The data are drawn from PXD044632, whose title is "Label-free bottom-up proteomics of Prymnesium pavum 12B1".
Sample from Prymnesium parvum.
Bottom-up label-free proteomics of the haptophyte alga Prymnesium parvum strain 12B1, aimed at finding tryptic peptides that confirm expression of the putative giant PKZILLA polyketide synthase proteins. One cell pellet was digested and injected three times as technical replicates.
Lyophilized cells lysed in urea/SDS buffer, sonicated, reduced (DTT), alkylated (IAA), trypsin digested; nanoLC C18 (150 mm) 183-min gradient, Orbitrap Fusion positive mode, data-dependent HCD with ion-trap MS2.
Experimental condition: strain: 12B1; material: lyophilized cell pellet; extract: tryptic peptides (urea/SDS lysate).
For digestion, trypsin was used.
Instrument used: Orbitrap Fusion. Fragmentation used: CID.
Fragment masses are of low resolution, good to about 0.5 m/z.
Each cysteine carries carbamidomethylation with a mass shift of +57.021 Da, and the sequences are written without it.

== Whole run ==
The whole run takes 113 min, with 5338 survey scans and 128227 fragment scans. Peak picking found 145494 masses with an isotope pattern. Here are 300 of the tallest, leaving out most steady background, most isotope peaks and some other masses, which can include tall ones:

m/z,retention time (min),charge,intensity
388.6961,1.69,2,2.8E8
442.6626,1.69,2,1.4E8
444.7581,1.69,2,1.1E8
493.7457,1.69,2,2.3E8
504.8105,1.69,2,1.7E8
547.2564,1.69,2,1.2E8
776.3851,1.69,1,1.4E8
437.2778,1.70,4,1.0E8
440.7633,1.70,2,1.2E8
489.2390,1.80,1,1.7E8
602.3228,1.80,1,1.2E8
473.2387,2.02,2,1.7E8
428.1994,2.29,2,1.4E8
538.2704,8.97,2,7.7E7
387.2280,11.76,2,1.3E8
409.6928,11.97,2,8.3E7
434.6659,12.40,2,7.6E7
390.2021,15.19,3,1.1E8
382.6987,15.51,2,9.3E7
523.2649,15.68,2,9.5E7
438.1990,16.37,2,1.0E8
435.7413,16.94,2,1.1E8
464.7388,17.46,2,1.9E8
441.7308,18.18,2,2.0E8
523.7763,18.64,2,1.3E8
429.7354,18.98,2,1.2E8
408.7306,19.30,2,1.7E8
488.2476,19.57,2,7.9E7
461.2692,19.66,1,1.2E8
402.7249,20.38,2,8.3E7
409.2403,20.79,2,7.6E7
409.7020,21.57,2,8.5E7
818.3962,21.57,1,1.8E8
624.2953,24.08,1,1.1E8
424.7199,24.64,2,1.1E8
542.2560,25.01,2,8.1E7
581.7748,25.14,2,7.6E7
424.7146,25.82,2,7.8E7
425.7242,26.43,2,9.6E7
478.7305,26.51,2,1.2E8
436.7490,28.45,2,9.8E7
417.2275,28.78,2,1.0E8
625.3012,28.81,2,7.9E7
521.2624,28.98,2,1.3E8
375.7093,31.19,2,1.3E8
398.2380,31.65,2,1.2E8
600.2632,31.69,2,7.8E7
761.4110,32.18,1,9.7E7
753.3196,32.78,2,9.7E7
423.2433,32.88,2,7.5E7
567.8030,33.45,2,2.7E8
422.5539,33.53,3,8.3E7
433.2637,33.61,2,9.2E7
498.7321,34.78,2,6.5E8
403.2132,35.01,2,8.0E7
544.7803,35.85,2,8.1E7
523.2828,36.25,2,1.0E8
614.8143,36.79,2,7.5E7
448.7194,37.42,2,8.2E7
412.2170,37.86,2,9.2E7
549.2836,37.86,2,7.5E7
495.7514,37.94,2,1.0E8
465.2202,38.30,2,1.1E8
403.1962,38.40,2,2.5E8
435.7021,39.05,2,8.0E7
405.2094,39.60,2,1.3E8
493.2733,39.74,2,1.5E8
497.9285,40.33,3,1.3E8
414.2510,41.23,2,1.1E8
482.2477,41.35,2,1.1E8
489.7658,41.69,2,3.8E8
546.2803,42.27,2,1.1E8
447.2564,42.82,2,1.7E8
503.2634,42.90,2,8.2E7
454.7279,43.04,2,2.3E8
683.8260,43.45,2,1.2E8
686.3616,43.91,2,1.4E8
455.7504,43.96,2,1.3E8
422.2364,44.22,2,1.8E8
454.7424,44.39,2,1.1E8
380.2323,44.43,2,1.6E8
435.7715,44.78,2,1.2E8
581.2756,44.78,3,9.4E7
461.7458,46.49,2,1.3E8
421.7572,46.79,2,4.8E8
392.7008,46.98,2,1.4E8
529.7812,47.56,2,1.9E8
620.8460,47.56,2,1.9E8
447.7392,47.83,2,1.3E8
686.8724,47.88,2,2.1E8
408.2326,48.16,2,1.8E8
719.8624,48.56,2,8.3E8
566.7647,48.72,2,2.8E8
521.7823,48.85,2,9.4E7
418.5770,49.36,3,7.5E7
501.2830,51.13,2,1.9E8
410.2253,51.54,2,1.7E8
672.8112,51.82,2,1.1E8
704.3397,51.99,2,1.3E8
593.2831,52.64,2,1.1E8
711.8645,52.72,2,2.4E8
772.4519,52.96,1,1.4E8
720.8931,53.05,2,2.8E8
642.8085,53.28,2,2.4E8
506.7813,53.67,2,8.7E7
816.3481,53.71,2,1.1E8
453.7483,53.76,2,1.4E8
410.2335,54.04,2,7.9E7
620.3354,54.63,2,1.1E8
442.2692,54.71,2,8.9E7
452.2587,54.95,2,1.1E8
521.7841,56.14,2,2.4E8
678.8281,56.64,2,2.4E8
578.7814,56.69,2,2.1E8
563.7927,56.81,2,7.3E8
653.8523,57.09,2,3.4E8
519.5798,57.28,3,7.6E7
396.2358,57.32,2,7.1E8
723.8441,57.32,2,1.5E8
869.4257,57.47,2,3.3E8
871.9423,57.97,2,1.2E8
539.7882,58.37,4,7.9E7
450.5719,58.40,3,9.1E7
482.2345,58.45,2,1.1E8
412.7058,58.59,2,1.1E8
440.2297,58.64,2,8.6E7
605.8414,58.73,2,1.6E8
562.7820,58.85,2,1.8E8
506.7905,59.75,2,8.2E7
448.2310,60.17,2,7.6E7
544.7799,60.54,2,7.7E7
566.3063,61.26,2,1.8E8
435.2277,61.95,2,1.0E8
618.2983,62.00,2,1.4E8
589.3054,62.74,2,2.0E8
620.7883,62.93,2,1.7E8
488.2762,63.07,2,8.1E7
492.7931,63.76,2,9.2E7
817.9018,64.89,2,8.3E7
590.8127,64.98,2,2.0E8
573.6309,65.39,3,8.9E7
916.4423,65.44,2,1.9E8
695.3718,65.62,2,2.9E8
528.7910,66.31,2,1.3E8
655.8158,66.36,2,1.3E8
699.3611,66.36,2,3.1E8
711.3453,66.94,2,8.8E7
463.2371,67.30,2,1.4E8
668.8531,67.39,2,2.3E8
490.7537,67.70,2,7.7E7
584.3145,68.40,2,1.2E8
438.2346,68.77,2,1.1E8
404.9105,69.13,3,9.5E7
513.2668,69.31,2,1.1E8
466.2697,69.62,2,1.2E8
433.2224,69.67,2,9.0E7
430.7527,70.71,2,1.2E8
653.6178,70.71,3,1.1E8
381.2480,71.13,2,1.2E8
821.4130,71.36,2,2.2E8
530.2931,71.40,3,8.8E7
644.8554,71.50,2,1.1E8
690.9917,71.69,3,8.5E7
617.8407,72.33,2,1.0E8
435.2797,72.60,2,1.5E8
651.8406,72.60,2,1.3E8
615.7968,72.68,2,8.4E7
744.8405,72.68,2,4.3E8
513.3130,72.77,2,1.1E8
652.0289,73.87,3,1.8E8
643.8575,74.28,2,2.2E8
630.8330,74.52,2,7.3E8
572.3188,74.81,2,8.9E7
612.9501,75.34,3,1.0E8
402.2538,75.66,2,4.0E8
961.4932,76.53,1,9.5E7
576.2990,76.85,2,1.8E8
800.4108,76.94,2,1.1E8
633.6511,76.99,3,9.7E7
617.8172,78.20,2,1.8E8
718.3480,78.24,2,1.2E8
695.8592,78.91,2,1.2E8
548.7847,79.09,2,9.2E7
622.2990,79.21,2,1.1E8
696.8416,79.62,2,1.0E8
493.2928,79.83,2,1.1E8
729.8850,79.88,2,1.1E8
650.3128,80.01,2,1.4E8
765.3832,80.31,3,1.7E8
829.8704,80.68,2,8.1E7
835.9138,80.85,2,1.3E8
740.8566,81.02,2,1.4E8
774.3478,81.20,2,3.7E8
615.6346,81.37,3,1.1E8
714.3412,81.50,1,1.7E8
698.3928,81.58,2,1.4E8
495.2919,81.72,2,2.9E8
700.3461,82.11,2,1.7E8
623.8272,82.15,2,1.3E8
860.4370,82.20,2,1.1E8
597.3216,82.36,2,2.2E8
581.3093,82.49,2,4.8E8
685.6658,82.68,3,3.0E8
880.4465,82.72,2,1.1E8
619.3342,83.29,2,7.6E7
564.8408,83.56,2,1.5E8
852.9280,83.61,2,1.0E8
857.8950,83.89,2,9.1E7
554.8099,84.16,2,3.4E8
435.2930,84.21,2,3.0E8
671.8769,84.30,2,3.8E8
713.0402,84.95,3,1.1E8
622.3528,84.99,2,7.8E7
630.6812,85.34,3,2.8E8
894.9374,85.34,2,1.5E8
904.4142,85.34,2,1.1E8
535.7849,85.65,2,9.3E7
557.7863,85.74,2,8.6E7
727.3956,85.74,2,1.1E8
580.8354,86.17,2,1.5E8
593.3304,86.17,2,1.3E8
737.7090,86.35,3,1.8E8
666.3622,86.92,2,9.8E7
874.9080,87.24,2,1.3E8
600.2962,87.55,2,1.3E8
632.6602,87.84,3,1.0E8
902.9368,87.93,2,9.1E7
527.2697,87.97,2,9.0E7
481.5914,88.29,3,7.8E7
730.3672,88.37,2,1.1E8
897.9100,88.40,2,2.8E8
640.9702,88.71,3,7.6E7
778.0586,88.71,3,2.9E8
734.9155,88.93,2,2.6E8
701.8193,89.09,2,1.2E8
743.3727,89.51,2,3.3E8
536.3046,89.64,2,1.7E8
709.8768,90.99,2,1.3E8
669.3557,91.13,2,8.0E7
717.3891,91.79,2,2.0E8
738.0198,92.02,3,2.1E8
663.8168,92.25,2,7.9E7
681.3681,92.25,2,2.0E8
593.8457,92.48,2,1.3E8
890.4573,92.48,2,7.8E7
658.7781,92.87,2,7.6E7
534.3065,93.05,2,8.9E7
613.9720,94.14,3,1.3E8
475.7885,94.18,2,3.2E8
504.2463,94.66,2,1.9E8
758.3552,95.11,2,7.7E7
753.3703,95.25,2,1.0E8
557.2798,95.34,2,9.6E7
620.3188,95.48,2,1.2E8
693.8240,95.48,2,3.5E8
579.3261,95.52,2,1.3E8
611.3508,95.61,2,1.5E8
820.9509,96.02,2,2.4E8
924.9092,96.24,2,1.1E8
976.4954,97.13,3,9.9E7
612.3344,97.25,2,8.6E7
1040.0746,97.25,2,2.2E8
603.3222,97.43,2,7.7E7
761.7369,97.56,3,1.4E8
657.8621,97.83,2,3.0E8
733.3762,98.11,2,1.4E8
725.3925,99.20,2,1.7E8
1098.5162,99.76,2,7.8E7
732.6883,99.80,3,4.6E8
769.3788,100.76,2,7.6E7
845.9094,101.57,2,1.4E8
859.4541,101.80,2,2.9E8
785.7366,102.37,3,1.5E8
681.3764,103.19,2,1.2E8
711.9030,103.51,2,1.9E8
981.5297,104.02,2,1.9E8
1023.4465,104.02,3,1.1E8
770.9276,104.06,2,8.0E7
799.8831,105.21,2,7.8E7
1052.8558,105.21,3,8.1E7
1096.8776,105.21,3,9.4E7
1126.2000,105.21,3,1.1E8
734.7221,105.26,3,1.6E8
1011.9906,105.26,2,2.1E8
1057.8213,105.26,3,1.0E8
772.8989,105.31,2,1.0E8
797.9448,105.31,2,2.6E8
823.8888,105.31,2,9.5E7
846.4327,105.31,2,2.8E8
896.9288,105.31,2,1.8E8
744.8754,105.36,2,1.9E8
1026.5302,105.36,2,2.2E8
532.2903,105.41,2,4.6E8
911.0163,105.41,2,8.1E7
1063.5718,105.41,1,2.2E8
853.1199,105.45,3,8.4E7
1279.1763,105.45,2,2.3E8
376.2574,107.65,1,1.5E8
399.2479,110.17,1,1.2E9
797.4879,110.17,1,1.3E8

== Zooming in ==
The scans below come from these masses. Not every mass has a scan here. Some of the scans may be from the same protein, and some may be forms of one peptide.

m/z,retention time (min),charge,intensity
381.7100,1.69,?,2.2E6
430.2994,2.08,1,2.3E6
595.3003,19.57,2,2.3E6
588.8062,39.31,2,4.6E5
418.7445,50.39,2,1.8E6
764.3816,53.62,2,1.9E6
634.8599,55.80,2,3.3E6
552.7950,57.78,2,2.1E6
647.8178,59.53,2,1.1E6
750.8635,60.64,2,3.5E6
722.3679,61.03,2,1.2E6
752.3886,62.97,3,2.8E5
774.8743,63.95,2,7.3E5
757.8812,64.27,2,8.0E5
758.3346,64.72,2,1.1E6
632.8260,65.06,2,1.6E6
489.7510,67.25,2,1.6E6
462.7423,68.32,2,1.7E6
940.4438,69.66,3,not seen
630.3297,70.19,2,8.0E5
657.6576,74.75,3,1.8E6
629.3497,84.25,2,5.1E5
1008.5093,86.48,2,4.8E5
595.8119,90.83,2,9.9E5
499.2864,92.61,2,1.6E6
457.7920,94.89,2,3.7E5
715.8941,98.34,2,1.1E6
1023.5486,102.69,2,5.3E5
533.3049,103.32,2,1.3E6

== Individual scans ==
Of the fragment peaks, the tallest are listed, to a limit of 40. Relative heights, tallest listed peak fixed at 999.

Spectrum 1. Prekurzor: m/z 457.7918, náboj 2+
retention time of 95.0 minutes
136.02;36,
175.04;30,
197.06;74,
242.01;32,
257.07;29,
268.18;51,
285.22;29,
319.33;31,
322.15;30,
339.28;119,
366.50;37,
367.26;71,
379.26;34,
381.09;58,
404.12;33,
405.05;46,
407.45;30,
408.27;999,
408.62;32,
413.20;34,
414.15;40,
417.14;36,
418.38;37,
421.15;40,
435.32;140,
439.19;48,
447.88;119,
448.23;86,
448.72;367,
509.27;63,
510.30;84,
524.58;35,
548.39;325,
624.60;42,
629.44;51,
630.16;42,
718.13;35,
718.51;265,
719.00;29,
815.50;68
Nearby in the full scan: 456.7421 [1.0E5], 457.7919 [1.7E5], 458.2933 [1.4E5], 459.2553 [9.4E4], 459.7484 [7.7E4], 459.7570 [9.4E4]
Marked peaks:
- y7(2+), 408.27
- parent-H2O(2+), 448.72
- y4, 548.39
- y6, 718.51
- y3, 435.32
- a4, 339.28
- b2, 197.06
- b4, 367.26
- y7, 815.50
- y1, 175.04
- y2, 322.15
First choice: VPGILLFR (almost certain, 99%)
Source protein: NAD(P)(+)--arginine ADP-ribosyltransferase (AB1Y20_014562, A0AB34IEI4)

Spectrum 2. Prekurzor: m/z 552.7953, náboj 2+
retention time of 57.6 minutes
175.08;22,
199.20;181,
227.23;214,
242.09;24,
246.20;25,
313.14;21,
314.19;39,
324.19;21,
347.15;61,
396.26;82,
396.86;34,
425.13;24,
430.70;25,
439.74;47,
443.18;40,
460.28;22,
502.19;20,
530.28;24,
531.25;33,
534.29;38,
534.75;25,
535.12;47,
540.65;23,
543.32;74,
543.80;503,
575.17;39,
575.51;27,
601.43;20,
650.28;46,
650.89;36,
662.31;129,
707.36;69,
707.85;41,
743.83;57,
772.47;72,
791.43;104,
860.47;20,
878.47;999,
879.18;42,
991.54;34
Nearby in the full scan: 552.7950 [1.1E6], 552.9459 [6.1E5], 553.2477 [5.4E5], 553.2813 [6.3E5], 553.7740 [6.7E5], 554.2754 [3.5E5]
Marked peaks:
- y8, 878.47
- parent-H2O(2+), 543.80
- b2, 227.23
- a2, 199.20
- y6, 662.31
- y7, 791.43
- y7(2+), 396.26
- y3, 347.15
- y8(2+), 439.74
- y5, 575.17
- b3, 314.19
- y9, 991.54
- y2, 246.20
- b5, 530.28
- b4-H2O, 425.13
- y4, 460.28
- y1, 175.08
- y8-H2O, 860.47
First choice: ILSESDLTAR (almost certain, 99%)
Source protein: Fimbrin (AB1Y20_004767, A0AB34IXE3)

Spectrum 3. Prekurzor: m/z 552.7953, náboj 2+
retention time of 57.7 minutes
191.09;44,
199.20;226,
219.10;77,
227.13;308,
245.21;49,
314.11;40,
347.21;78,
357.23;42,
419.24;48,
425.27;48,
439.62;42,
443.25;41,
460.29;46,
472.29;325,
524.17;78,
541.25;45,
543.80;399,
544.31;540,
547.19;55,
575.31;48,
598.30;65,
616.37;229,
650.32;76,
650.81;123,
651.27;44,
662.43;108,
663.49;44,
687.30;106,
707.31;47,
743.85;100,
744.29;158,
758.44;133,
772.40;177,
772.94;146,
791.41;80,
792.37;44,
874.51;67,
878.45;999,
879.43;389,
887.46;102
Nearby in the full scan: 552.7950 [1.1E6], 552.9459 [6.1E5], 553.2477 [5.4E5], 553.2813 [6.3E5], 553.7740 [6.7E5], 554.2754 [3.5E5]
Same precursor as scan 2 and at about the same time. The peaks in common include scan 2's b2, b3, y3, y4, y5, y6, y7 and y8.
Marked peaks:
- y8, 878.45
- parent-H2O(2+), 543.80
- y8+i, 879.43
- b2, 227.13
- a2, 199.20
- b7, 758.44
- y6, 662.43
- y7, 791.41
- y3, 347.21
- b4-H2O, 425.27
- y5, 575.31
- y4, 460.29
- y6+i, 663.49
- y7+i, 792.37
- b3, 314.11
First choice: ILSESDLTAR (almost certain, 99%)
Source protein: Fimbrin (AB1Y20_004767, A0AB34IXE3)

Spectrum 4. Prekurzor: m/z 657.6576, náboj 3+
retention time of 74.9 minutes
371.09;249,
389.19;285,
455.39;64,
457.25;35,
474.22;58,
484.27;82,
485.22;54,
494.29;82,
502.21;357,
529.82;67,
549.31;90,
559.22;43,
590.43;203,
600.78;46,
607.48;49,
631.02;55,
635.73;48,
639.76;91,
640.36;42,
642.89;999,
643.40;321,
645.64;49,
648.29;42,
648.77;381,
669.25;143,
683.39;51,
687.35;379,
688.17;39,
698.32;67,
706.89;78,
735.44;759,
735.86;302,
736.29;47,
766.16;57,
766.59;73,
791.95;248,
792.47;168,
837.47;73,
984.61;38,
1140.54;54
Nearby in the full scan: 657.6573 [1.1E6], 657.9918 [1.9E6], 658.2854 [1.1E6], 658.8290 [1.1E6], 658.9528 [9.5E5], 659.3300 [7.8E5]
Marked peaks:
- y12(2+), 642.89
- y14(2+), 735.44
- b6, 687.35
- b4, 502.21
- b3, 389.19
- b3-H2O, 371.09
- y15(2+), 791.95
- y5-NH3 or y16(3+), 590.43
- b6-H2O, 669.25
- y9(2+), 494.29
- y13(2+), 706.89
- y10(2+), 529.82
- y5, 607.48
- b5, 559.22
- b6+i, 688.17
- b9, 984.61
First choice: DSWLGQPEAPSPVPHPTR (highly likely, 90%)
Source protein: UDP-glucose 6-dehydrogenase (AB1Y20_010928, A0AB34IPW3)

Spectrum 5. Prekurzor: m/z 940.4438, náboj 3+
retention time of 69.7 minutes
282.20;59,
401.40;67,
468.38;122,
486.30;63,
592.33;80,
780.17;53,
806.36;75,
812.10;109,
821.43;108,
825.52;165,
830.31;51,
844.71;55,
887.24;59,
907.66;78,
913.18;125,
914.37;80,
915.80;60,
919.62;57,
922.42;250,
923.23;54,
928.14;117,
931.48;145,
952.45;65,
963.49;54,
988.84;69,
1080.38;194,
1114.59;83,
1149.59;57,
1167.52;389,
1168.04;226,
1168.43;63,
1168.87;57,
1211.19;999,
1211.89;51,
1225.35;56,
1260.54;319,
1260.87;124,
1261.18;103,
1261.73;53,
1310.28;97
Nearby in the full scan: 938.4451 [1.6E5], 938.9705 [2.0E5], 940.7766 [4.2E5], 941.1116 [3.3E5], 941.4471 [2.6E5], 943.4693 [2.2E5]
Marked peaks:
- y25(2+), 1211.19
- y24(2+), 1167.52
- y26(2+), 1260.54
- y11, 1080.38
- b5-H2O, 468.38
- b17-H2O(2+), 812.10
- y8, 821.43
- y27(2+), 1310.28
- b24(2+), 1114.59
- y5, 592.33
- y28(3+), 907.66
- y20(2+), 952.45
- b5, 486.30
- b3-H2O, 282.20
First choice: VTVVSPGYIATDHAASAVGSDGTADENSK (highly likely, 90%)
Source protein: Ketoreductase domain-containing protein (AB1Y20_018683, A0AB34JSH3)

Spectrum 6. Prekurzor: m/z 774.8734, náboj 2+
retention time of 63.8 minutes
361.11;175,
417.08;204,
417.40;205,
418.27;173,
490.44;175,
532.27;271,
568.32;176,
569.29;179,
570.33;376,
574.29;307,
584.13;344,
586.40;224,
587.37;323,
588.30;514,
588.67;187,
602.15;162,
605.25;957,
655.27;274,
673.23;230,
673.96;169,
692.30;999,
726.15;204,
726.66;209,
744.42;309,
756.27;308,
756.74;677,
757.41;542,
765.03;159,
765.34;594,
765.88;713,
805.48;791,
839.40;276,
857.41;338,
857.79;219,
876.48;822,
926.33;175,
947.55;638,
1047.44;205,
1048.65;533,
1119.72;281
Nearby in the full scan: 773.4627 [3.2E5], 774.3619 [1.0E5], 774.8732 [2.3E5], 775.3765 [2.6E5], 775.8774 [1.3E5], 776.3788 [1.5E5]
Marked peaks:
- y6, 692.30
- y5, 605.25
- y8, 876.48
- y7, 805.48
- parent-H2O(2+), 765.88
- y9, 947.55
- y10, 1048.65
- b10, 857.41
- b9, 744.42
- y11, 1119.72
- b10-H2O, 839.40
- b8-H2O, 655.27
- b8, 673.23
- y4, 490.44
- y3, 361.11
- b7, 602.15
First choice: TDAAAATAALSDESVR (almost certain, 99%)
Source protein: Uncharacterized protein (AB1Y20_007675, A0AB34IW25)

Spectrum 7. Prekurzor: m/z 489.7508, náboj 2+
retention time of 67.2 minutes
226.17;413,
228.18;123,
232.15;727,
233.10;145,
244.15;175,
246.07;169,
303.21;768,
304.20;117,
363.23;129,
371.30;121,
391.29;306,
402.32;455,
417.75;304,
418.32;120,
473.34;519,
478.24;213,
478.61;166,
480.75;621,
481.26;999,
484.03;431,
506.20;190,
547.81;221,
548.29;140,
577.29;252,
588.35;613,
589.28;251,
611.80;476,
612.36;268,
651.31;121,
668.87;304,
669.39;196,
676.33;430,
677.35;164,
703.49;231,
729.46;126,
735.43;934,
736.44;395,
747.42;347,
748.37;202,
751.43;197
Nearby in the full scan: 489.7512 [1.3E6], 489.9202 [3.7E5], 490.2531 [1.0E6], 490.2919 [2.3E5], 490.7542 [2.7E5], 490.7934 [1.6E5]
Marked peaks:
- y7, 735.43
- y3, 303.21
- y2, 232.15
- parent-H2O(2+), 480.75
- y6, 588.35
- y5, 473.34
- y4, 402.32
- b7, 676.33
- b3-H2O, 226.17
- y7+i, 736.44
- b8, 747.42
- b4, 391.29
- y8(2+), 417.75
- b6, 577.29
- y6+i, 589.28
- a5, 478.24
- b8+i, 748.37
- b5, 506.20
- b3, 244.15
- b7+i, 677.35
- a4, 363.23
- b8-H2O, 729.46
First choice: GSVFDAVAGR (almost certain, 99%)
Source protein: Fimbrin (AB1Y20_004767, A0AB34IXE3)

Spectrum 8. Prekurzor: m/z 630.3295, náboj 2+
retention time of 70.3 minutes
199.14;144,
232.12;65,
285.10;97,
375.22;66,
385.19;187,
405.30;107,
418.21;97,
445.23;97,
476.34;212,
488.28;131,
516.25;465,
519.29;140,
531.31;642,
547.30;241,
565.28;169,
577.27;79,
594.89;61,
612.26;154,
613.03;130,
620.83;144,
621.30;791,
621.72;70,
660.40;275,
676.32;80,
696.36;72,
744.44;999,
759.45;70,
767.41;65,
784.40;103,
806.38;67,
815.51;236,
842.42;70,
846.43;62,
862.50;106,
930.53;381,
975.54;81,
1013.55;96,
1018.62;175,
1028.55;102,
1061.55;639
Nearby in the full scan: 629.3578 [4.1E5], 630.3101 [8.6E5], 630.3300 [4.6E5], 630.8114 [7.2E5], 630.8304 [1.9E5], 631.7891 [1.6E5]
Marked peaks:
- parent-H2O(2+), 621.30
- y6, 660.40
- y5, 547.30
- y4, 476.34
- y9(2+), 488.28
- y3, 405.30
- b8, 784.40
- b3, 285.10
- y9, 975.54
- b7-NH3, 696.36
- y7, 759.45
- b8-NH3, 767.41
- y8, 846.43
First choice: QGVESVLAATER (almost certain, 99%)
Source protein: Uncharacterized protein (AB1Y20_019061, A0AB34JT36)

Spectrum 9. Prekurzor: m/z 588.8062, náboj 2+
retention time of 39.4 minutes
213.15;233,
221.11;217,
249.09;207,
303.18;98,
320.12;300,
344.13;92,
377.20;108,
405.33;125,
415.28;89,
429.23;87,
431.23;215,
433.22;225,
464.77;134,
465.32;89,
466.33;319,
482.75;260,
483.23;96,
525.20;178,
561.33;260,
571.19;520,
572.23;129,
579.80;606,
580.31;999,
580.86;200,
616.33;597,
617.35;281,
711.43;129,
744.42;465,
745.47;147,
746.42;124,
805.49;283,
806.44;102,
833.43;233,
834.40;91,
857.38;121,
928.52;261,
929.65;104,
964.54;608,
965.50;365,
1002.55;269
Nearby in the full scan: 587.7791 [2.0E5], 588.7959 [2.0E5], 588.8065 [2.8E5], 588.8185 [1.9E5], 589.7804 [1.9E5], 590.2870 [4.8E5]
Marked peaks:
- parent-H2O(2+), 579.80
- y5, 616.33
- y6, 744.42
- b3, 320.12
- y5+i, 617.35
- b9, 1002.55
- y8, 928.52
- b5, 561.33
- b4, 433.22
- a2, 221.11
- y3, 431.23
- b2, 249.09
- y6+i, 745.47
- y8(2+), 464.77
- a4, 405.33
- y7 or b8-NH3, 857.38
- y8+i, 929.65
- y2, 303.18
- b4-H2O, 415.28
- y7(2+), 429.23
First choice: TFALQGQQQR (almost certain, 99%)
Source protein: Uncharacterized protein (AB1Y20_007675, A0AB34IW25)

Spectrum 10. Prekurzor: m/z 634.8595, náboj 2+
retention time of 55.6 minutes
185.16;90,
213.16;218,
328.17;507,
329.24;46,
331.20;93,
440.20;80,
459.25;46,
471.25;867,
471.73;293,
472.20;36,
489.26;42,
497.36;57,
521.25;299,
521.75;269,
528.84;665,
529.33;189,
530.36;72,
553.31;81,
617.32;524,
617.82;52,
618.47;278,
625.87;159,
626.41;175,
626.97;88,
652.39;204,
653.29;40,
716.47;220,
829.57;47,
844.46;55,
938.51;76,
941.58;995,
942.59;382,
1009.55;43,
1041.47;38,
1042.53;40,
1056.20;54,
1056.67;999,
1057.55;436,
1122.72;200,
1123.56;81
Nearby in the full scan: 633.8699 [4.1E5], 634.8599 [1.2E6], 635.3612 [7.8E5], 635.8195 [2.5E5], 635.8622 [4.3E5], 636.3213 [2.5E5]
Marked peaks:
- y10, 1056.67
- y9, 941.58
- y9(2+), 471.25
- y10(2+), 528.84
- y6, 617.32
- b3, 328.17
- y10+i, 1057.55
- y9+i, 942.59
- y7, 716.47
- b2, 213.16
- b6, 652.39
- b11, 1122.72
- parent-H2O(2+), 625.87
- y3, 331.20
- a2, 185.16
- b5, 553.31
- b11+i, 1123.56
- b9, 938.51
- y5, 530.36
- y8, 844.46
- y4, 459.25
- b10, 1009.55
- b6+i, 653.29
First choice: IVDPQVSAQAIK (almost certain, 99%)
Source protein: UDP-glucose 6-dehydrogenase (AB1Y20_010928, A0AB34IPW3)

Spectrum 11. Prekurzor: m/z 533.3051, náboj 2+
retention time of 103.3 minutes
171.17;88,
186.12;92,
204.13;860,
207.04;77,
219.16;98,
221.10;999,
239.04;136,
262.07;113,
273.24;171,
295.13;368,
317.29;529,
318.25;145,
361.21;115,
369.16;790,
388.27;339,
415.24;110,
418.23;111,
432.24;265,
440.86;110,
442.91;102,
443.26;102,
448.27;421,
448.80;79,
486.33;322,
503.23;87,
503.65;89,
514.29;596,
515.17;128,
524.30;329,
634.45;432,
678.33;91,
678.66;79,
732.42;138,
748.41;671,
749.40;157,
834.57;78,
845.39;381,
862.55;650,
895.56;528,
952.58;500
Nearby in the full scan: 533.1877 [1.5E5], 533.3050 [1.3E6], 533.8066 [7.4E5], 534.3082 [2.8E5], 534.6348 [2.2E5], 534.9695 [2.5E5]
Marked peaks:
- y2, 204.13
- y7, 748.41
- b8, 862.55
- b5-NH3, 514.29
- y3, 317.29
- y8, 895.56
- y9, 952.58
- y6, 634.45
- y8(2+), 448.27
- y4, 388.27
- parent-H2O(2+), 524.30
- b4, 432.24
- b3, 318.25
- b7-NH3, 732.42
- b5-NH3+i, 515.17
- b4-NH3, 415.24
- y2-H2O, 186.12
- b6, 678.33
- b2, 171.17
- a8, 834.57
First choice: LGFNVFAIGK (almost certain, 99%)
Source protein: UDP-glucose 6-dehydrogenase (AB1Y20_010928, A0AB34IPW3)

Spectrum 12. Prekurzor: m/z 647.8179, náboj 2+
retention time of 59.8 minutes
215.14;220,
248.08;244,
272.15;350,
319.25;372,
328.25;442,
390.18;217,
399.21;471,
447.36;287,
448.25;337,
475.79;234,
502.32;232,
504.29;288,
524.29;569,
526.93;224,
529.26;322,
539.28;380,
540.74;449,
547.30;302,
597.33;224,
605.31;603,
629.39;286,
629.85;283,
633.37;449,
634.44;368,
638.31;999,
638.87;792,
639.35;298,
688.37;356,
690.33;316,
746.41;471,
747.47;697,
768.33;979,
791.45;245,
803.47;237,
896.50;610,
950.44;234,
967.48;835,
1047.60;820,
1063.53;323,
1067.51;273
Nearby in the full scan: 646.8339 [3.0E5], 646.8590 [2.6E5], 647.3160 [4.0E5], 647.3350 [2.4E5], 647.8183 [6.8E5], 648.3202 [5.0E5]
Marked peaks:
- y7, 768.33
- y9, 967.48
- parent-H2O(2+), 638.87
- y8, 896.50
- y6, 605.31
- b4, 399.21
- y10(2+), 540.74
- b3, 328.25
- y3, 319.25
- b10, 1063.53
- b6, 690.33
- y5, 504.29
- b7, 791.45
- y9-NH3, 950.44
- b2, 215.14
- y4, 390.18
First choice: DVIAQYTNASGR (almost certain, 99%)
Source protein: Intraflagellar transport protein 140 homolog (AB1Y20_005165, A0AB34J5I0)

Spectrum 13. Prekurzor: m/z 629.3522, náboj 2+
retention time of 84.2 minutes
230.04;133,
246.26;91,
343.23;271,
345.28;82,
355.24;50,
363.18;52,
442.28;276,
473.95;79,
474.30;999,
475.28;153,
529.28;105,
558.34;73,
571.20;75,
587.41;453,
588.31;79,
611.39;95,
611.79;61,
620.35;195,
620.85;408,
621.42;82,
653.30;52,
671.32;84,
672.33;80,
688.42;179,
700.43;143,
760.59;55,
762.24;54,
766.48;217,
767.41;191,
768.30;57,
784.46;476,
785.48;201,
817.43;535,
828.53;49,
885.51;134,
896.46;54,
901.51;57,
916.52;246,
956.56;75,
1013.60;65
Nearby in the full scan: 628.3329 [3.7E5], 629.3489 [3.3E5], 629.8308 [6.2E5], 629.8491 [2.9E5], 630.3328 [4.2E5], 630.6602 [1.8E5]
Marked peaks:
- y4, 474.30
- b8, 784.46
- y5, 587.41
- parent-H2O(2+), 620.85
- b8-H2O, 766.48
- b8+i, 785.48
- y4+i, 475.28
- y6, 700.43
- y8, 885.51
- y10(2+), 529.28
- y2, 246.26
- b7, 671.32
- a4, 345.28
- y5+i, 588.31
- y9, 956.56
- b6, 558.34
- b7-H2O, 653.30
- b4-H2O, 355.24
- y7, 828.53
First choice: SLTAGQLLPMAR (almost certain, 99%)
Source protein: Uncharacterized protein (AB1Y20_019061, A0AB34JT36)

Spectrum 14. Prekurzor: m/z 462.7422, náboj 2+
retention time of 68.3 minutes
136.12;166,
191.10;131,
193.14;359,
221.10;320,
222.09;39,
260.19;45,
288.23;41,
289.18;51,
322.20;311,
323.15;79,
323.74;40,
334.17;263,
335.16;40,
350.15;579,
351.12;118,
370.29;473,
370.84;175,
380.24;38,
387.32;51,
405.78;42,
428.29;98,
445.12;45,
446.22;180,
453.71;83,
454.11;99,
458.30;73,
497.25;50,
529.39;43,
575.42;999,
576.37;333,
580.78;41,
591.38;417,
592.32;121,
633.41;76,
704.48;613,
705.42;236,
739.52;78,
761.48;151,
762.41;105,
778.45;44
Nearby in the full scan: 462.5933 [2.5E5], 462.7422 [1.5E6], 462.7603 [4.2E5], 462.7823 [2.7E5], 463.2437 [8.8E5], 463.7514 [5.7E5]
Marked peaks:
- y5, 575.42
- b2, 350.15
- y5+i, 576.37
- a2, 322.20
- y4, 446.22
- y6, 761.48
- b2+i, 351.12
- parent-H2O(2+), 454.11
- y4-H2O, 428.29
- y2, 260.19
- b6, 778.45
- y5(2+), 288.23
First choice: YWESVIK (almost certain, 99%)
Source protein: UDP-glucose 6-dehydrogenase (AB1Y20_010928, A0AB34IPW3)

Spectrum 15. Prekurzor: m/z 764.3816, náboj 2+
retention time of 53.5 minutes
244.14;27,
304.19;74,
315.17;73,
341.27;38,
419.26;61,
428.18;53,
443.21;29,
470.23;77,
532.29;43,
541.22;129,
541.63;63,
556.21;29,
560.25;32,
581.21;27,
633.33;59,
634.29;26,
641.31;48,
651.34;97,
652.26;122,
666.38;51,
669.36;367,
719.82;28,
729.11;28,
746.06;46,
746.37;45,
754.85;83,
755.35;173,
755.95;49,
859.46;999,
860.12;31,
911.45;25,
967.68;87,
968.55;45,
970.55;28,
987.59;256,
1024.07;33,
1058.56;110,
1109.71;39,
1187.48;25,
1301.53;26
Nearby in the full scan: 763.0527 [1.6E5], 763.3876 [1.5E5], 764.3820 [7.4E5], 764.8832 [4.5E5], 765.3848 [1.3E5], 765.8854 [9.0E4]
Marked peaks:
- y7, 859.46
- b6, 669.36
- y8, 987.59
- parent-H2O(2+), 755.35
- b5, 541.22
- b6-NH3, 652.26
- y9, 1058.56
- b6-H2O or y11(2+), 651.34
- b4, 470.23
- y2, 304.19
- y3, 419.26
- y5, 633.33
- a6, 641.31
- y4, 532.29
- b10, 1109.71
- b3, 341.27
- y8-NH3, 970.55
- y5+i, 634.29
- y11, 1301.53
- y10, 1187.48
First choice: LINEAQPETIDER (almost certain, 99%)
Source protein: Fimbrin (AB1Y20_004767, A0AB34IXE3)

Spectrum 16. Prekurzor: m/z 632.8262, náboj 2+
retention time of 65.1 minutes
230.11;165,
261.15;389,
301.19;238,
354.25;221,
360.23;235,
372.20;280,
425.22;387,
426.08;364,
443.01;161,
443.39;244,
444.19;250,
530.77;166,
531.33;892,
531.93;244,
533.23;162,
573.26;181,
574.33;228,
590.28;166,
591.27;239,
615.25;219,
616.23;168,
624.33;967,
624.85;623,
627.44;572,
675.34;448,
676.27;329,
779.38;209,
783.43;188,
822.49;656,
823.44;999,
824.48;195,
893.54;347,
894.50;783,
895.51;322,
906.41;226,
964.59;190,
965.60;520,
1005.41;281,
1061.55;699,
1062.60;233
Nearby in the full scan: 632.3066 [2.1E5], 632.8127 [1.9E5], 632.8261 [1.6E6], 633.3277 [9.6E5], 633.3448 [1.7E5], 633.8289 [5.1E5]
Marked peaks:
- y7, 822.49
- y6, 675.34
- y2, 261.15
- b6-H2O, 425.22
- y8, 893.54
- b5, 372.20
- b6, 443.39
- b4, 301.19
- y3, 360.23
- y5, 574.33
- b5-H2O, 354.25
- y9, 964.59
- b7, 590.28
- b3, 230.11
First choice: TGAAAAFTDVVNK (almost certain, 99%)
Source protein: Fimbrin (AB1Y20_004767, A0AB34IXE3)

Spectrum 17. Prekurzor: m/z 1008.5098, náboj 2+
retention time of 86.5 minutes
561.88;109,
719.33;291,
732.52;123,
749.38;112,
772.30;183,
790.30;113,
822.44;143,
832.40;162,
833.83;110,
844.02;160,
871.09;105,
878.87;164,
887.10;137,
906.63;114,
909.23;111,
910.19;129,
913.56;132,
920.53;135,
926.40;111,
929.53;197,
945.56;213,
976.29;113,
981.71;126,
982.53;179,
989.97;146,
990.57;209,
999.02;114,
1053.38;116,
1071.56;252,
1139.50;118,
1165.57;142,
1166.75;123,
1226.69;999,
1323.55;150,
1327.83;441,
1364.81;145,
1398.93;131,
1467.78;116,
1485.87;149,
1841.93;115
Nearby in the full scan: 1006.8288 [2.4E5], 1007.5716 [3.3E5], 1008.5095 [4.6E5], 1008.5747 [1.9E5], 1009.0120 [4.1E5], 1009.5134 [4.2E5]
Marked peaks:
- y11, 1226.69
- y12, 1327.83
- y6, 719.33
- b12, 1071.56
- y8, 945.56
- b9-H2O, 772.30
- y7, 832.40
- y14, 1485.87
- y16(2+), 822.44
- y13, 1398.93
- y14-H2O, 1467.78
- b19, 1841.93
- y18-H2O(2+), 906.63
- b9, 790.30
First choice: ADSVGTSATPALLISDENVR (almost certain, 99%)
Source protein: Uncharacterized protein (AB1Y20_007675, A0AB34IW25)

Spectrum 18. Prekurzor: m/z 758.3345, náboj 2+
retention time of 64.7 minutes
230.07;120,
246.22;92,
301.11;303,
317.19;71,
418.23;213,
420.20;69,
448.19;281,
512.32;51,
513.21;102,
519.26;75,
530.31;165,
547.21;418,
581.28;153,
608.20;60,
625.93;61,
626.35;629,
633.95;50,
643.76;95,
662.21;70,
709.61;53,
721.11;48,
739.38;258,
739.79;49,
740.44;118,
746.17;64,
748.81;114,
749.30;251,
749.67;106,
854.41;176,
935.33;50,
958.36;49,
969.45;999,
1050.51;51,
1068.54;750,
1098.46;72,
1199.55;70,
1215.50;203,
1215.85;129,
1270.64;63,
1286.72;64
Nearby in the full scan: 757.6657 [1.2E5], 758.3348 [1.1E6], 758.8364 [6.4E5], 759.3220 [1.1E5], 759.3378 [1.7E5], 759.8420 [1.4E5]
Marked peaks:
- y9, 969.45
- y10, 1068.54
- b5, 547.21
- b3, 301.11
- b4, 448.19
- y7, 739.38
- y4, 418.23
- y11, 1215.50
- y8, 854.41
- b5-NH3, 530.31
- y5, 581.28
- b2, 230.07
- y12(2+), 643.76
- y2, 246.22
- a5, 519.26
- b10, 1098.46
- y3, 317.19
- b6, 662.21
- b11, 1199.55
- a4, 420.20
- y12, 1286.72
- b12, 1270.64
- y11(2+), 608.20
- y10-H2O, 1050.51
- b9, 935.33
First choice: DNAFVDDGTYTAAR (almost certain, 99%)
Source protein: Phosphomannomutase (AB1Y20_013699, A0AB34IIJ7)

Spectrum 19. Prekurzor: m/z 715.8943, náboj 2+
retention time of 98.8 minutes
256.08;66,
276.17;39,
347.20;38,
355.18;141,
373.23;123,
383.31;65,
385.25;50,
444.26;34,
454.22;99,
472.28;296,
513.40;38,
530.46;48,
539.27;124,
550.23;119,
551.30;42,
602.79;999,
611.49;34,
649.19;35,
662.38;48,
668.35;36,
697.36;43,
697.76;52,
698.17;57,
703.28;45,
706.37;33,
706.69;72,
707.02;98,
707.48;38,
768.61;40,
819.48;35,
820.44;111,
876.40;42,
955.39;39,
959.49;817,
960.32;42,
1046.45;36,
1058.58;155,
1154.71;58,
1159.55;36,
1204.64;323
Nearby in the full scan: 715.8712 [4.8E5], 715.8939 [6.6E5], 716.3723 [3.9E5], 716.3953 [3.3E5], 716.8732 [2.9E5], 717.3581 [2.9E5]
Marked peaks:
- y11(2+), 602.79
- y11, 1204.64
- y7, 820.44
- parent-H2O(2+), 707.02
- a4, 383.31
- b9, 955.39
- y3, 347.20
- b6, 611.49
First choice: ILPSSLWSAELSK (highly likely, 90%)
Source protein: UDP-glucose 6-dehydrogenase (AB1Y20_010928, A0AB34IPW3)

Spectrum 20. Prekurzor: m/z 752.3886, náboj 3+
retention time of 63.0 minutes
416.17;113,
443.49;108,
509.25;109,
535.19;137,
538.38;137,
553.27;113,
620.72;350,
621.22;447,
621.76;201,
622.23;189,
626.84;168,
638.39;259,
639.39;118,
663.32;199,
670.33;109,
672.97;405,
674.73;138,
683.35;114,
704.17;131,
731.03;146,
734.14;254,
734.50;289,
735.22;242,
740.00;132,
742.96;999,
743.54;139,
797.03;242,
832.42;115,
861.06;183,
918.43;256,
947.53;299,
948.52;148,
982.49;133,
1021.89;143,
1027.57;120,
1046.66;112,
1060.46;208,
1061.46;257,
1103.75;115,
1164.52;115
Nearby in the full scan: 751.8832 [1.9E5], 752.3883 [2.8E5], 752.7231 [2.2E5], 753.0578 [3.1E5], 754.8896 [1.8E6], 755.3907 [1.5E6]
Marked peaks:
- y19(2+), 918.43
- b17(2+) or y16(2+), 797.03
- y6 or b7, 663.32
- y18(2+), 861.06
- y12(2+), 626.84
- b5, 535.19
- y20(2+), 982.49
- y10, 1027.57
- y17(2+), 832.42
- y13(2+), 683.35
- y8(2+), 416.17
First choice: YGAQDGAVGALPKPVAPSAEQTK (almost certain, 99%)
Source protein: Uncharacterized protein (AB1Y20_019061, A0AB34JT36)

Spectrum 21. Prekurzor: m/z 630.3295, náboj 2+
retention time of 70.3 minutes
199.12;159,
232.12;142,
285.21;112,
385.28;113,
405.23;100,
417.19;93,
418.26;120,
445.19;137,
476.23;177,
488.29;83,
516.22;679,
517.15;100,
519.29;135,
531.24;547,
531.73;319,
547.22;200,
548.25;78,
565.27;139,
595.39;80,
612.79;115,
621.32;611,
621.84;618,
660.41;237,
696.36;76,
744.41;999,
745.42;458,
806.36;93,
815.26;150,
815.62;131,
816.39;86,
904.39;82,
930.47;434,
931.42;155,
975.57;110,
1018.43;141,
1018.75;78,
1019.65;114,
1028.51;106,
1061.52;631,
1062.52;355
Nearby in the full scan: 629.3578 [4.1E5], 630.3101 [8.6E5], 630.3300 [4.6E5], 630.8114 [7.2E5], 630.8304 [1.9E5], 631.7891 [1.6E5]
Same precursor as scan 8 and at about the same time. Shared peaks include that scan's b3, y3, y4, y5, y6, y9 and y9(2+).
Marked peaks:
- parent-H2O(2+), 621.32
- y6, 660.41
- y5, 547.22
- y4, 476.23
- b3, 285.21
- y9, 975.57
- y3, 405.23
- y9(2+), 488.29
- y5+i, 548.25
- b7-NH3, 696.36
First choice: QGVESVLAATER (highly likely, 90%)
Source protein: Uncharacterized protein (AB1Y20_019061, A0AB34JT36)

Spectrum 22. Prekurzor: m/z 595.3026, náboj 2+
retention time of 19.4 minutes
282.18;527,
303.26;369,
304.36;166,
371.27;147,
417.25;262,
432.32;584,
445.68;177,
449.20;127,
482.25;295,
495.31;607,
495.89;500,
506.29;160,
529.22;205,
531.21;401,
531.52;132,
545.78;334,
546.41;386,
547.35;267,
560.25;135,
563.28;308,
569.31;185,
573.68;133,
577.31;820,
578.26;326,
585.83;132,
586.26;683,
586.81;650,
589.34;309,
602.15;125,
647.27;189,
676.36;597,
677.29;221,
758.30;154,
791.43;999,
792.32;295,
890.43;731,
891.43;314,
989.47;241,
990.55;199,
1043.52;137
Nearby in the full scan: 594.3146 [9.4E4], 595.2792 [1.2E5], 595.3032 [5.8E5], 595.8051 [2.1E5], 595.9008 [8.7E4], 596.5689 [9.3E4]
Marked peaks:
- y6, 791.43
- y7, 890.43
- parent-H2O(2+), 586.26
- y8(2+), 495.31
- y5, 676.36
- y3, 432.32
- b3-H2O, 282.18
- y2, 303.26
- y9(2+), 545.78
- y7+i, 891.43
- y6+i, 792.32
- y4, 547.35
- y8, 989.47
- y5+i, 677.29
- y4-H2O, 529.22
- y7(2+), 445.68
- b7, 758.30
- a4, 371.27
- b9, 1043.52
First choice: VTVVDEDERK (almost certain, 99%)
Source protein: UDP-glucose 6-dehydrogenase (AB1Y20_010928, A0AB34IPW3)

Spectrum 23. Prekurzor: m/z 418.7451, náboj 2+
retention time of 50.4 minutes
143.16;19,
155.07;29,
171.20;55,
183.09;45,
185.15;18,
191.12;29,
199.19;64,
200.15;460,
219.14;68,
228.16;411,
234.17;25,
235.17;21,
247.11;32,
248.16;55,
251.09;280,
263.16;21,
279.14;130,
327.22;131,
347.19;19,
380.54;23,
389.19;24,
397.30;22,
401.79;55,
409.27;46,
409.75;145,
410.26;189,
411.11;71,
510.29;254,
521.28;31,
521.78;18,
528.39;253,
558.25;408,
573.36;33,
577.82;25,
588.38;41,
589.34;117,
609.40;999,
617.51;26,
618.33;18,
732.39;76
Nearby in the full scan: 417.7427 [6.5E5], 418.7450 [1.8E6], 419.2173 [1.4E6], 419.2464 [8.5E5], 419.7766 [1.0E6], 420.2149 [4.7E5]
Marked peaks:
- y5, 609.40
- a2, 200.15
- b2, 228.16
- y4, 510.29
- parent-H2O(2+), 409.75
- b3, 327.22
- y2, 234.17
- y3, 347.19
First choice: NLVYLSK (almost certain, 98%)
Source protein: UDP-glucose 6-dehydrogenase (AB1Y20_010928, A0AB34IPW3)

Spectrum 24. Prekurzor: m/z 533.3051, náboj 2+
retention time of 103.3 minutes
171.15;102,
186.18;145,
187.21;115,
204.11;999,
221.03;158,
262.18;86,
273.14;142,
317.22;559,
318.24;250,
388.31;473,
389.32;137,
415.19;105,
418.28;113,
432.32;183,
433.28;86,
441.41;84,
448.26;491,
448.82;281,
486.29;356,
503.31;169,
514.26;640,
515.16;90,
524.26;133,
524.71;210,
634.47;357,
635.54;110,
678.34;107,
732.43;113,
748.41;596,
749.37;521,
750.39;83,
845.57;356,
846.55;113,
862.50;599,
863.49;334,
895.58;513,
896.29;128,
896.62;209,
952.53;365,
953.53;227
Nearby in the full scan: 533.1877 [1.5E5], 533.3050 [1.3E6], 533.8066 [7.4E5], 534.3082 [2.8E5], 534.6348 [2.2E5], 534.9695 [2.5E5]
The same precursor as scan 11 and at about the same time. Recurring here: that scan's y2, y3, y4, y6, y7, y8, y8(2+) and y9.
Marked peaks:
- y2, 204.11
- b5-NH3, 514.26
- b8, 862.50
- y7, 748.41
- y3, 317.22
- y8, 895.58
- y8(2+), 448.26
- y4, 388.31
- y9, 952.53
- y6, 634.47
- b8+i, 863.49
- b3, 318.24
- y9+i, 953.53
- b4, 432.32
- a5, 503.31
- y2-H2O, 186.18
- y4+i, 389.32
- parent-H2O(2+), 524.26
- b7-NH3, 732.43
- y6+i, 635.54
- b6, 678.34
- b4-NH3, 415.19
- b2, 171.15
- b5-NH3+i, 515.16
First choice: LGFNVFAIGK (almost certain, 99%)
Source protein: UDP-glucose 6-dehydrogenase (AB1Y20_010928, A0AB34IPW3)

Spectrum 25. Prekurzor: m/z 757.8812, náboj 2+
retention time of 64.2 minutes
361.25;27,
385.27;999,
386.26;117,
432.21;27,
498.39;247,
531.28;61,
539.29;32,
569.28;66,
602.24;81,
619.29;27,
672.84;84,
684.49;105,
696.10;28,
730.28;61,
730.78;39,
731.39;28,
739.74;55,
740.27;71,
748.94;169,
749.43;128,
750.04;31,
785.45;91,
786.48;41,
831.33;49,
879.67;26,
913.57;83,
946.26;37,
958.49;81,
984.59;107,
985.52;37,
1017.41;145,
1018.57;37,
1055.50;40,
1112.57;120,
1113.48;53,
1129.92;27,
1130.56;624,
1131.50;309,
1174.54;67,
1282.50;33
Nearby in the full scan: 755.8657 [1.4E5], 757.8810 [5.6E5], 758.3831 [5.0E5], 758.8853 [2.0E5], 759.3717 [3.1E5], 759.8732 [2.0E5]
Marked peaks:
- y3, 385.27
- b11, 1130.56
- b11+i, 1131.50
- y4, 498.39
- parent-H2O(2+), 748.94
- b10, 1017.41
- b11-H2O, 1112.57
- y3+i, 386.26
- y9, 984.59
- y6, 684.49
- y7, 785.45
- y12(2+), 672.84
- y8, 913.57
- b6, 602.24
- y5, 569.28
- b7, 730.28
- b5, 531.28
- b8, 831.33
- y7+i, 786.48
- y10, 1055.50
- b9, 946.26
- y9+i, 985.52
- b10+i, 1018.57
- a4, 432.21
First choice: AVCEAAQTDALPLR (almost certain, 99%)
Source protein: Phosphomannomutase (AB1Y20_013699, A0AB34IIJ7)

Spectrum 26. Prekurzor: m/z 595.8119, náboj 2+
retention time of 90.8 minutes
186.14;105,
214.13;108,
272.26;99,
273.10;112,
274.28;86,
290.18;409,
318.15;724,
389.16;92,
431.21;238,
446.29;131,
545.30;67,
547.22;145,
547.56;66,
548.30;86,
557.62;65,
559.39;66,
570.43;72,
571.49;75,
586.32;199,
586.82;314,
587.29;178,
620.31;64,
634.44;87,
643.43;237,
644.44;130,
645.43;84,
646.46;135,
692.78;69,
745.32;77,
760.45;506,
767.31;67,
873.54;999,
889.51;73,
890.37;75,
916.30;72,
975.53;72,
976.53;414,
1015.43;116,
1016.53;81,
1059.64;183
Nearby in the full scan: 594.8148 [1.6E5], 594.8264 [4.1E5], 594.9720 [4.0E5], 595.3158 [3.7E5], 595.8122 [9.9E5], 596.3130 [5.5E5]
Marked peaks:
- y8, 873.54
- b2, 318.15
- y7, 760.45
- a2, 290.18
- parent-H2O(2+), 586.82
- b3, 431.21
- y9, 1059.64
- y6, 646.46
- y4, 446.29
- y3, 389.16
- b6, 745.32
- b4, 545.30
- y5, 559.39
First choice: MWINSLGIEK (almost certain, 99%)
Source protein: Fimbrin (AB1Y20_004767, A0AB34IXE3)

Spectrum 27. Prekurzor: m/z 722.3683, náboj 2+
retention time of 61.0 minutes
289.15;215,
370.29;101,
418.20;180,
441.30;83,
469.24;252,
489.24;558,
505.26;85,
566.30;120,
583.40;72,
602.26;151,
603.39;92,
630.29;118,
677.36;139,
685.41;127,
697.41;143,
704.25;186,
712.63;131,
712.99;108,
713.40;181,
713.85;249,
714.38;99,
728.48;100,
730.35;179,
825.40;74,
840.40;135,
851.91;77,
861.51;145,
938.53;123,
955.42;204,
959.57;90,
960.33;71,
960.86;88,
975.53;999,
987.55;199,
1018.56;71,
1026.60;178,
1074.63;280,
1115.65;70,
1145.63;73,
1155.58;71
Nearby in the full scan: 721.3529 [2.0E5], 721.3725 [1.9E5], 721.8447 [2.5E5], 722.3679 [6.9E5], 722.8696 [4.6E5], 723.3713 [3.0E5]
Marked peaks:
- y8, 975.53
- y4, 489.24
- y9, 1074.63
- b5, 469.24
- y2, 289.15
- b9, 955.42
- y3, 418.20
- y6, 730.35
- b10, 1026.60
- y5, 602.26
- y7, 861.51
- b7-NH3, 697.41
- b9-NH3, 938.53
- b6-NH3, 566.30
- y11(2+), 630.29
- b4, 370.29
- a5, 441.30
- b8-NH3, 825.40
- y10, 1145.63
- b6, 583.40
- b11, 1155.58
First choice: LANAVNMQIAENR (almost certain, 99%)
Source protein: Uncharacterized protein (AB1Y20_016079, A0AB34JW72)

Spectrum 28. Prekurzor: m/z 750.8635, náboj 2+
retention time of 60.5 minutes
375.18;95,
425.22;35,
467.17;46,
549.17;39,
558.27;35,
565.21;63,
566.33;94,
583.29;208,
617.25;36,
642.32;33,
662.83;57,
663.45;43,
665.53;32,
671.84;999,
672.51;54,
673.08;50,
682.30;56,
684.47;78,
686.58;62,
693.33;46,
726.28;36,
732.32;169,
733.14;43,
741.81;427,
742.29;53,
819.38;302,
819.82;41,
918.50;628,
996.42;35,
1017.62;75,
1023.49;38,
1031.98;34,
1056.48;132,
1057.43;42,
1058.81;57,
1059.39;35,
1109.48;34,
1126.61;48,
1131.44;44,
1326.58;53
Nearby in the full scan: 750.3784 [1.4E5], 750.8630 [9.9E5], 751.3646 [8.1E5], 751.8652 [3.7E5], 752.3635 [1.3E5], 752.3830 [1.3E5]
Marked peaks:
- y12(2+), 671.84
- y8, 918.50
- parent-H2O(2+), 741.81
- y7, 819.38
- b6, 583.29
- y6, 732.32
- y3, 375.18
- b6-NH3 or y10(2+), 566.33
- y9, 1017.62
- b6-H2O, 565.21
- y12-H2O(2+), 662.83
- b7, 682.30
- b13, 1326.58
- b11, 1126.61
- b5-NH3, 467.17
- y10, 1131.44
- y6+i, 733.14
- y5, 617.25
- b10-NH3, 996.42
- b11-NH3, 1109.48
First choice: ASPNNVVSDEIAER (almost certain, 99%)
Source protein: UDP-glucose 6-dehydrogenase (AB1Y20_010928, A0AB34IPW3)

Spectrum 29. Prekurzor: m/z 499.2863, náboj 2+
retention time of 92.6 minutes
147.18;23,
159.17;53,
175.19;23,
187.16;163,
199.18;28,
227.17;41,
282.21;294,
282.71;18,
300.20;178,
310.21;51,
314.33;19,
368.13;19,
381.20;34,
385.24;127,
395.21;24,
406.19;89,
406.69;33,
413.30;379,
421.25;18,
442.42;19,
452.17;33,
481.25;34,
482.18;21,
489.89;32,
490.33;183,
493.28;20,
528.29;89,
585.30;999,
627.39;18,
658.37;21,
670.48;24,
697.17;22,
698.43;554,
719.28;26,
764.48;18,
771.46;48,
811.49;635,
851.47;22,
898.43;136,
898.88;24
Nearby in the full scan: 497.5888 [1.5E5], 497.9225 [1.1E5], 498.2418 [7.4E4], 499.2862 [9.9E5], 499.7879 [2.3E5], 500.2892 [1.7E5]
Marked peaks:
- y5, 585.30
- y7, 811.49
- y6, 698.43
- b4, 413.30
- b3-H2O, 282.21
- parent-H2O(2+), 490.33
- b3, 300.20
- b2, 187.16
- y8, 898.43
- a4, 385.24
- y7(2+), 406.19
- y4, 528.29
- a2, 159.17
- y2, 310.21
- y3, 381.20
- b5-H2O, 452.17
- b7-H2O, 670.48
- b4-H2O, 395.21
- y1, 147.18
- b8, 851.47
First choice: VSILGFAYK (almost certain, 99%)
Source protein: UDP-glucose 6-dehydrogenase (AB1Y20_010928, A0AB34IPW3)

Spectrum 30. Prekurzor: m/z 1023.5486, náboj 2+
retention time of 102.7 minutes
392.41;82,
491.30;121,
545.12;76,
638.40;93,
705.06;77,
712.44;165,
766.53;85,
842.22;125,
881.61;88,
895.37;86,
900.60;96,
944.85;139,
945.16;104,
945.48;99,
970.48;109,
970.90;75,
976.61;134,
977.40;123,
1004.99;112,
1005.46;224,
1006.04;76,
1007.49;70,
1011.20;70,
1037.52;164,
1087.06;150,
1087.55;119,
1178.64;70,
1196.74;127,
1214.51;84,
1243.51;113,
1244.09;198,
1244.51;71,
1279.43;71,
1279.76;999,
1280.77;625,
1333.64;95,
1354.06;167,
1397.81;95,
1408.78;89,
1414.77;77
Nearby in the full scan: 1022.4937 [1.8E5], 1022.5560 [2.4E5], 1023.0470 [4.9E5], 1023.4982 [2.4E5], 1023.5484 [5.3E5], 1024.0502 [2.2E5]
Marked peaks: -
First choice: no reliable match

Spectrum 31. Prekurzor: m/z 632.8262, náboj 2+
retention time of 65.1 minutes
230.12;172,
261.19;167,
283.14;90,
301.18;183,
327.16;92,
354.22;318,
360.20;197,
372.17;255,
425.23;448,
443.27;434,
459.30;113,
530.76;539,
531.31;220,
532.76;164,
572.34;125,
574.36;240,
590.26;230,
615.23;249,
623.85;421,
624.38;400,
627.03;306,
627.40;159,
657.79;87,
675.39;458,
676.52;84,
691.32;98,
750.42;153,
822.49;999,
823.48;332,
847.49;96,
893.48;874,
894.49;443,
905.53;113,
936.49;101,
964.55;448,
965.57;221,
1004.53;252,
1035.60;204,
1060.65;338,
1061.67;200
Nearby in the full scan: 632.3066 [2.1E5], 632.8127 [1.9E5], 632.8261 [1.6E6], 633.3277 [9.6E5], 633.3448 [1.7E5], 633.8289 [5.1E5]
The same precursor as scan 16 and at about the same time. The peaks in common include scan 16's b7, y2, y3, y5, y6, y7, y8 and y9.
Marked peaks:
- y7, 822.49
- y8, 893.48
- y6, 675.39
- b6-H2O, 425.23
- y9, 964.55
- y8+i, 894.49
- b6, 443.27
- parent-H2O(2+), 623.85
- y7+i, 823.48
- b5-H2O, 354.22
- b5, 372.17
- b11, 1004.53
- y5, 574.36
- b7, 590.26
- y9+i, 965.57
- y10, 1035.60
- y3, 360.20
- b4, 301.18
- b3, 230.12
- y2, 261.19
- b7-H2O, 572.34
- y4, 459.30
- b10, 905.53
- b8, 691.32
- b4-H2O, 283.14
- y6+i, 676.52
First choice: TGAAAAFTDVVNK (almost certain, 99%)
Source protein: Fimbrin (AB1Y20_004767, A0AB34IXE3)

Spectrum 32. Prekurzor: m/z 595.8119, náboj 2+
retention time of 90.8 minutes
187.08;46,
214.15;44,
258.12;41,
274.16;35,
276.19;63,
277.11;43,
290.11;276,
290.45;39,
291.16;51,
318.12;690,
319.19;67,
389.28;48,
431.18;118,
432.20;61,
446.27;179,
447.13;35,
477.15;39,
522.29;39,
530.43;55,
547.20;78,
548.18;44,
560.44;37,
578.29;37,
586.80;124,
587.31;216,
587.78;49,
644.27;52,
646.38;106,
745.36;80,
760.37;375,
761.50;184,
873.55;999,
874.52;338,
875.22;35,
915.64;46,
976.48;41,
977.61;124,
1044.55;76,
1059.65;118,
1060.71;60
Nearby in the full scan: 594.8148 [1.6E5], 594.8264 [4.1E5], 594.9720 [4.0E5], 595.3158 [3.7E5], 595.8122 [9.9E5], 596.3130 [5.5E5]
Same precursor as scan 26 and at about the same time. Shared peaks include scan 26's b3, b6, y3, y4, y6, y7, y8 and y9.
Marked peaks:
- y8, 873.55
- b2, 318.12
- y7, 760.37
- y8+i, 874.52
- a2, 290.11
- y7+i, 761.50
- y4, 446.27
- parent-H2O(2+), 586.80
- y9, 1059.65
- b3, 431.18
- y6, 646.38
- b6, 745.36
- b9, 1044.55
- y2, 276.19
- y9+i, 1060.71
- y9(2+), 530.43
- y3, 389.28
- y2-H2O, 258.12
- y4+i, 447.13
First choice: MWINSLGIEK (almost certain, 99%)
Source protein: Fimbrin (AB1Y20_004767, A0AB34IXE3)

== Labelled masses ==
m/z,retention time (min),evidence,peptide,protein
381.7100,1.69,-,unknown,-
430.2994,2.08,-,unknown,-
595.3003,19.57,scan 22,VTVVDEDERK,UDP-glucose 6-dehydrogenase (A0AB34IPW3)
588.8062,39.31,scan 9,TFALQGQQQR,Uncharacterized protein (A0AB34IW25)
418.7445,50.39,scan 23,NLVYLSK,UDP-glucose 6-dehydrogenase (A0AB34IPW3)
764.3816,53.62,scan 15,LINEAQPETIDER,Fimbrin (A0AB34IXE3)
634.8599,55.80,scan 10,IVDPQVSAQAIK,UDP-glucose 6-dehydrogenase (A0AB34IPW3)
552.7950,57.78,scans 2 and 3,ILSESDLTAR,Fimbrin (A0AB34IXE3)
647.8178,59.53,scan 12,DVIAQYTNASGR,Intraflagellar transport protein 140 homolog (A0AB34J5I0)
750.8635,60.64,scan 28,ASPNNVVSDEIAER,UDP-glucose 6-dehydrogenase (A0AB34IPW3)
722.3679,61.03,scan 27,LANAVNMQIAENR,Uncharacterized protein (A0AB34JW72)
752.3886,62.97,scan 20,YGAQDGAVGALPKPVAPSAEQTK,Uncharacterized protein (A0AB34JT36)
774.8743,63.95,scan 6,TDAAAATAALSDESVR,Uncharacterized protein (A0AB34IW25)
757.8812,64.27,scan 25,AVCEAAQTDALPLR,Phosphomannomutase (A0AB34IIJ7)
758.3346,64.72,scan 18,DNAFVDDGTYTAAR,Phosphomannomutase (A0AB34IIJ7)
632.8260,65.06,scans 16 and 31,TGAAAAFTDVVNK,Fimbrin (A0AB34IXE3)
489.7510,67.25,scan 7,GSVFDAVAGR,Fimbrin (A0AB34IXE3)
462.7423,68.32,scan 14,YWESVIK,UDP-glucose 6-dehydrogenase (A0AB34IPW3)
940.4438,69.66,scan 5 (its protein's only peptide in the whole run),VTVVSPGYIATDHAASAVGSDGTADENSK,Ketoreductase domain-containing protein (A0AB34JSH3) (rests on one peptide)
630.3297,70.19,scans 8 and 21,QGVESVLAATER,Uncharacterized protein (A0AB34JT36)
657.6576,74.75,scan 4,DSWLGQPEAPSPVPHPTR,UDP-glucose 6-dehydrogenase (A0AB34IPW3)
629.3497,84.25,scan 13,SLTAGQLLPMAR,Uncharacterized protein (A0AB34JT36)
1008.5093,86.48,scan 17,ADSVGTSATPALLISDENVR,Uncharacterized protein (A0AB34IW25)
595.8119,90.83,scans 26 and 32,MWINSLGIEK,Fimbrin (A0AB34IXE3)
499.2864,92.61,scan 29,VSILGFAYK,UDP-glucose 6-dehydrogenase (A0AB34IPW3)
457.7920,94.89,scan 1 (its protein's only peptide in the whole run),VPGILLFR,NAD(P)(+)--arginine ADP-ribosyltransferase (A0AB34IEI4) (rests on one peptide)
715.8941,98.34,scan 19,ILPSSLWSAELSK,UDP-glucose 6-dehydrogenase (A0AB34IPW3)
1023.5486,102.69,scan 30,unknown,-
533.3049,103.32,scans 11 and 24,LGFNVFAIGK,UDP-glucose 6-dehydrogenase (A0AB34IPW3)

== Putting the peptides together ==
- Scans 2, 3, 7, 15, 16, 26, 31 and 32: 5 peptides of Fimbrin (AB1Y20_004767, A0AB34IXE3). These scans cover residues 169-178, 253-265, 331-343, 482-491 and 565-574 of its 795 residues.
- Scans 4, 10, 11, 14, 19, 22, 23, 24, 28 and 29: 9 peptides of UDP-glucose 6-dehydrogenase (AB1Y20_010928, A0AB34IPW3). These scans cover residues 8-25, 51-60, 227-239, 302-308, 318-324, 350-358, 385-396 and 467-490 of its 530 residues.
- Scans 6, 9 and 17: 3 peptides of Uncharacterized protein (AB1Y20_007675, A0AB34IW25). These scans cover residues 705-724, 1285-1294 and 1350-1365 of its 2084 residues.
- Scans 8, 13, 20 and 21: 3 peptides of Uncharacterized protein (AB1Y20_019061, A0AB34JT36). These scans cover residues 149-171, 574-585 and 599-610 of its 649 residues.
- Scans 18 and 25: 2 peptides of Phosphomannomutase (AB1Y20_013699, A0AB34IIJ7). These scans cover residues 219-232 and 403-416 of its 562 residues.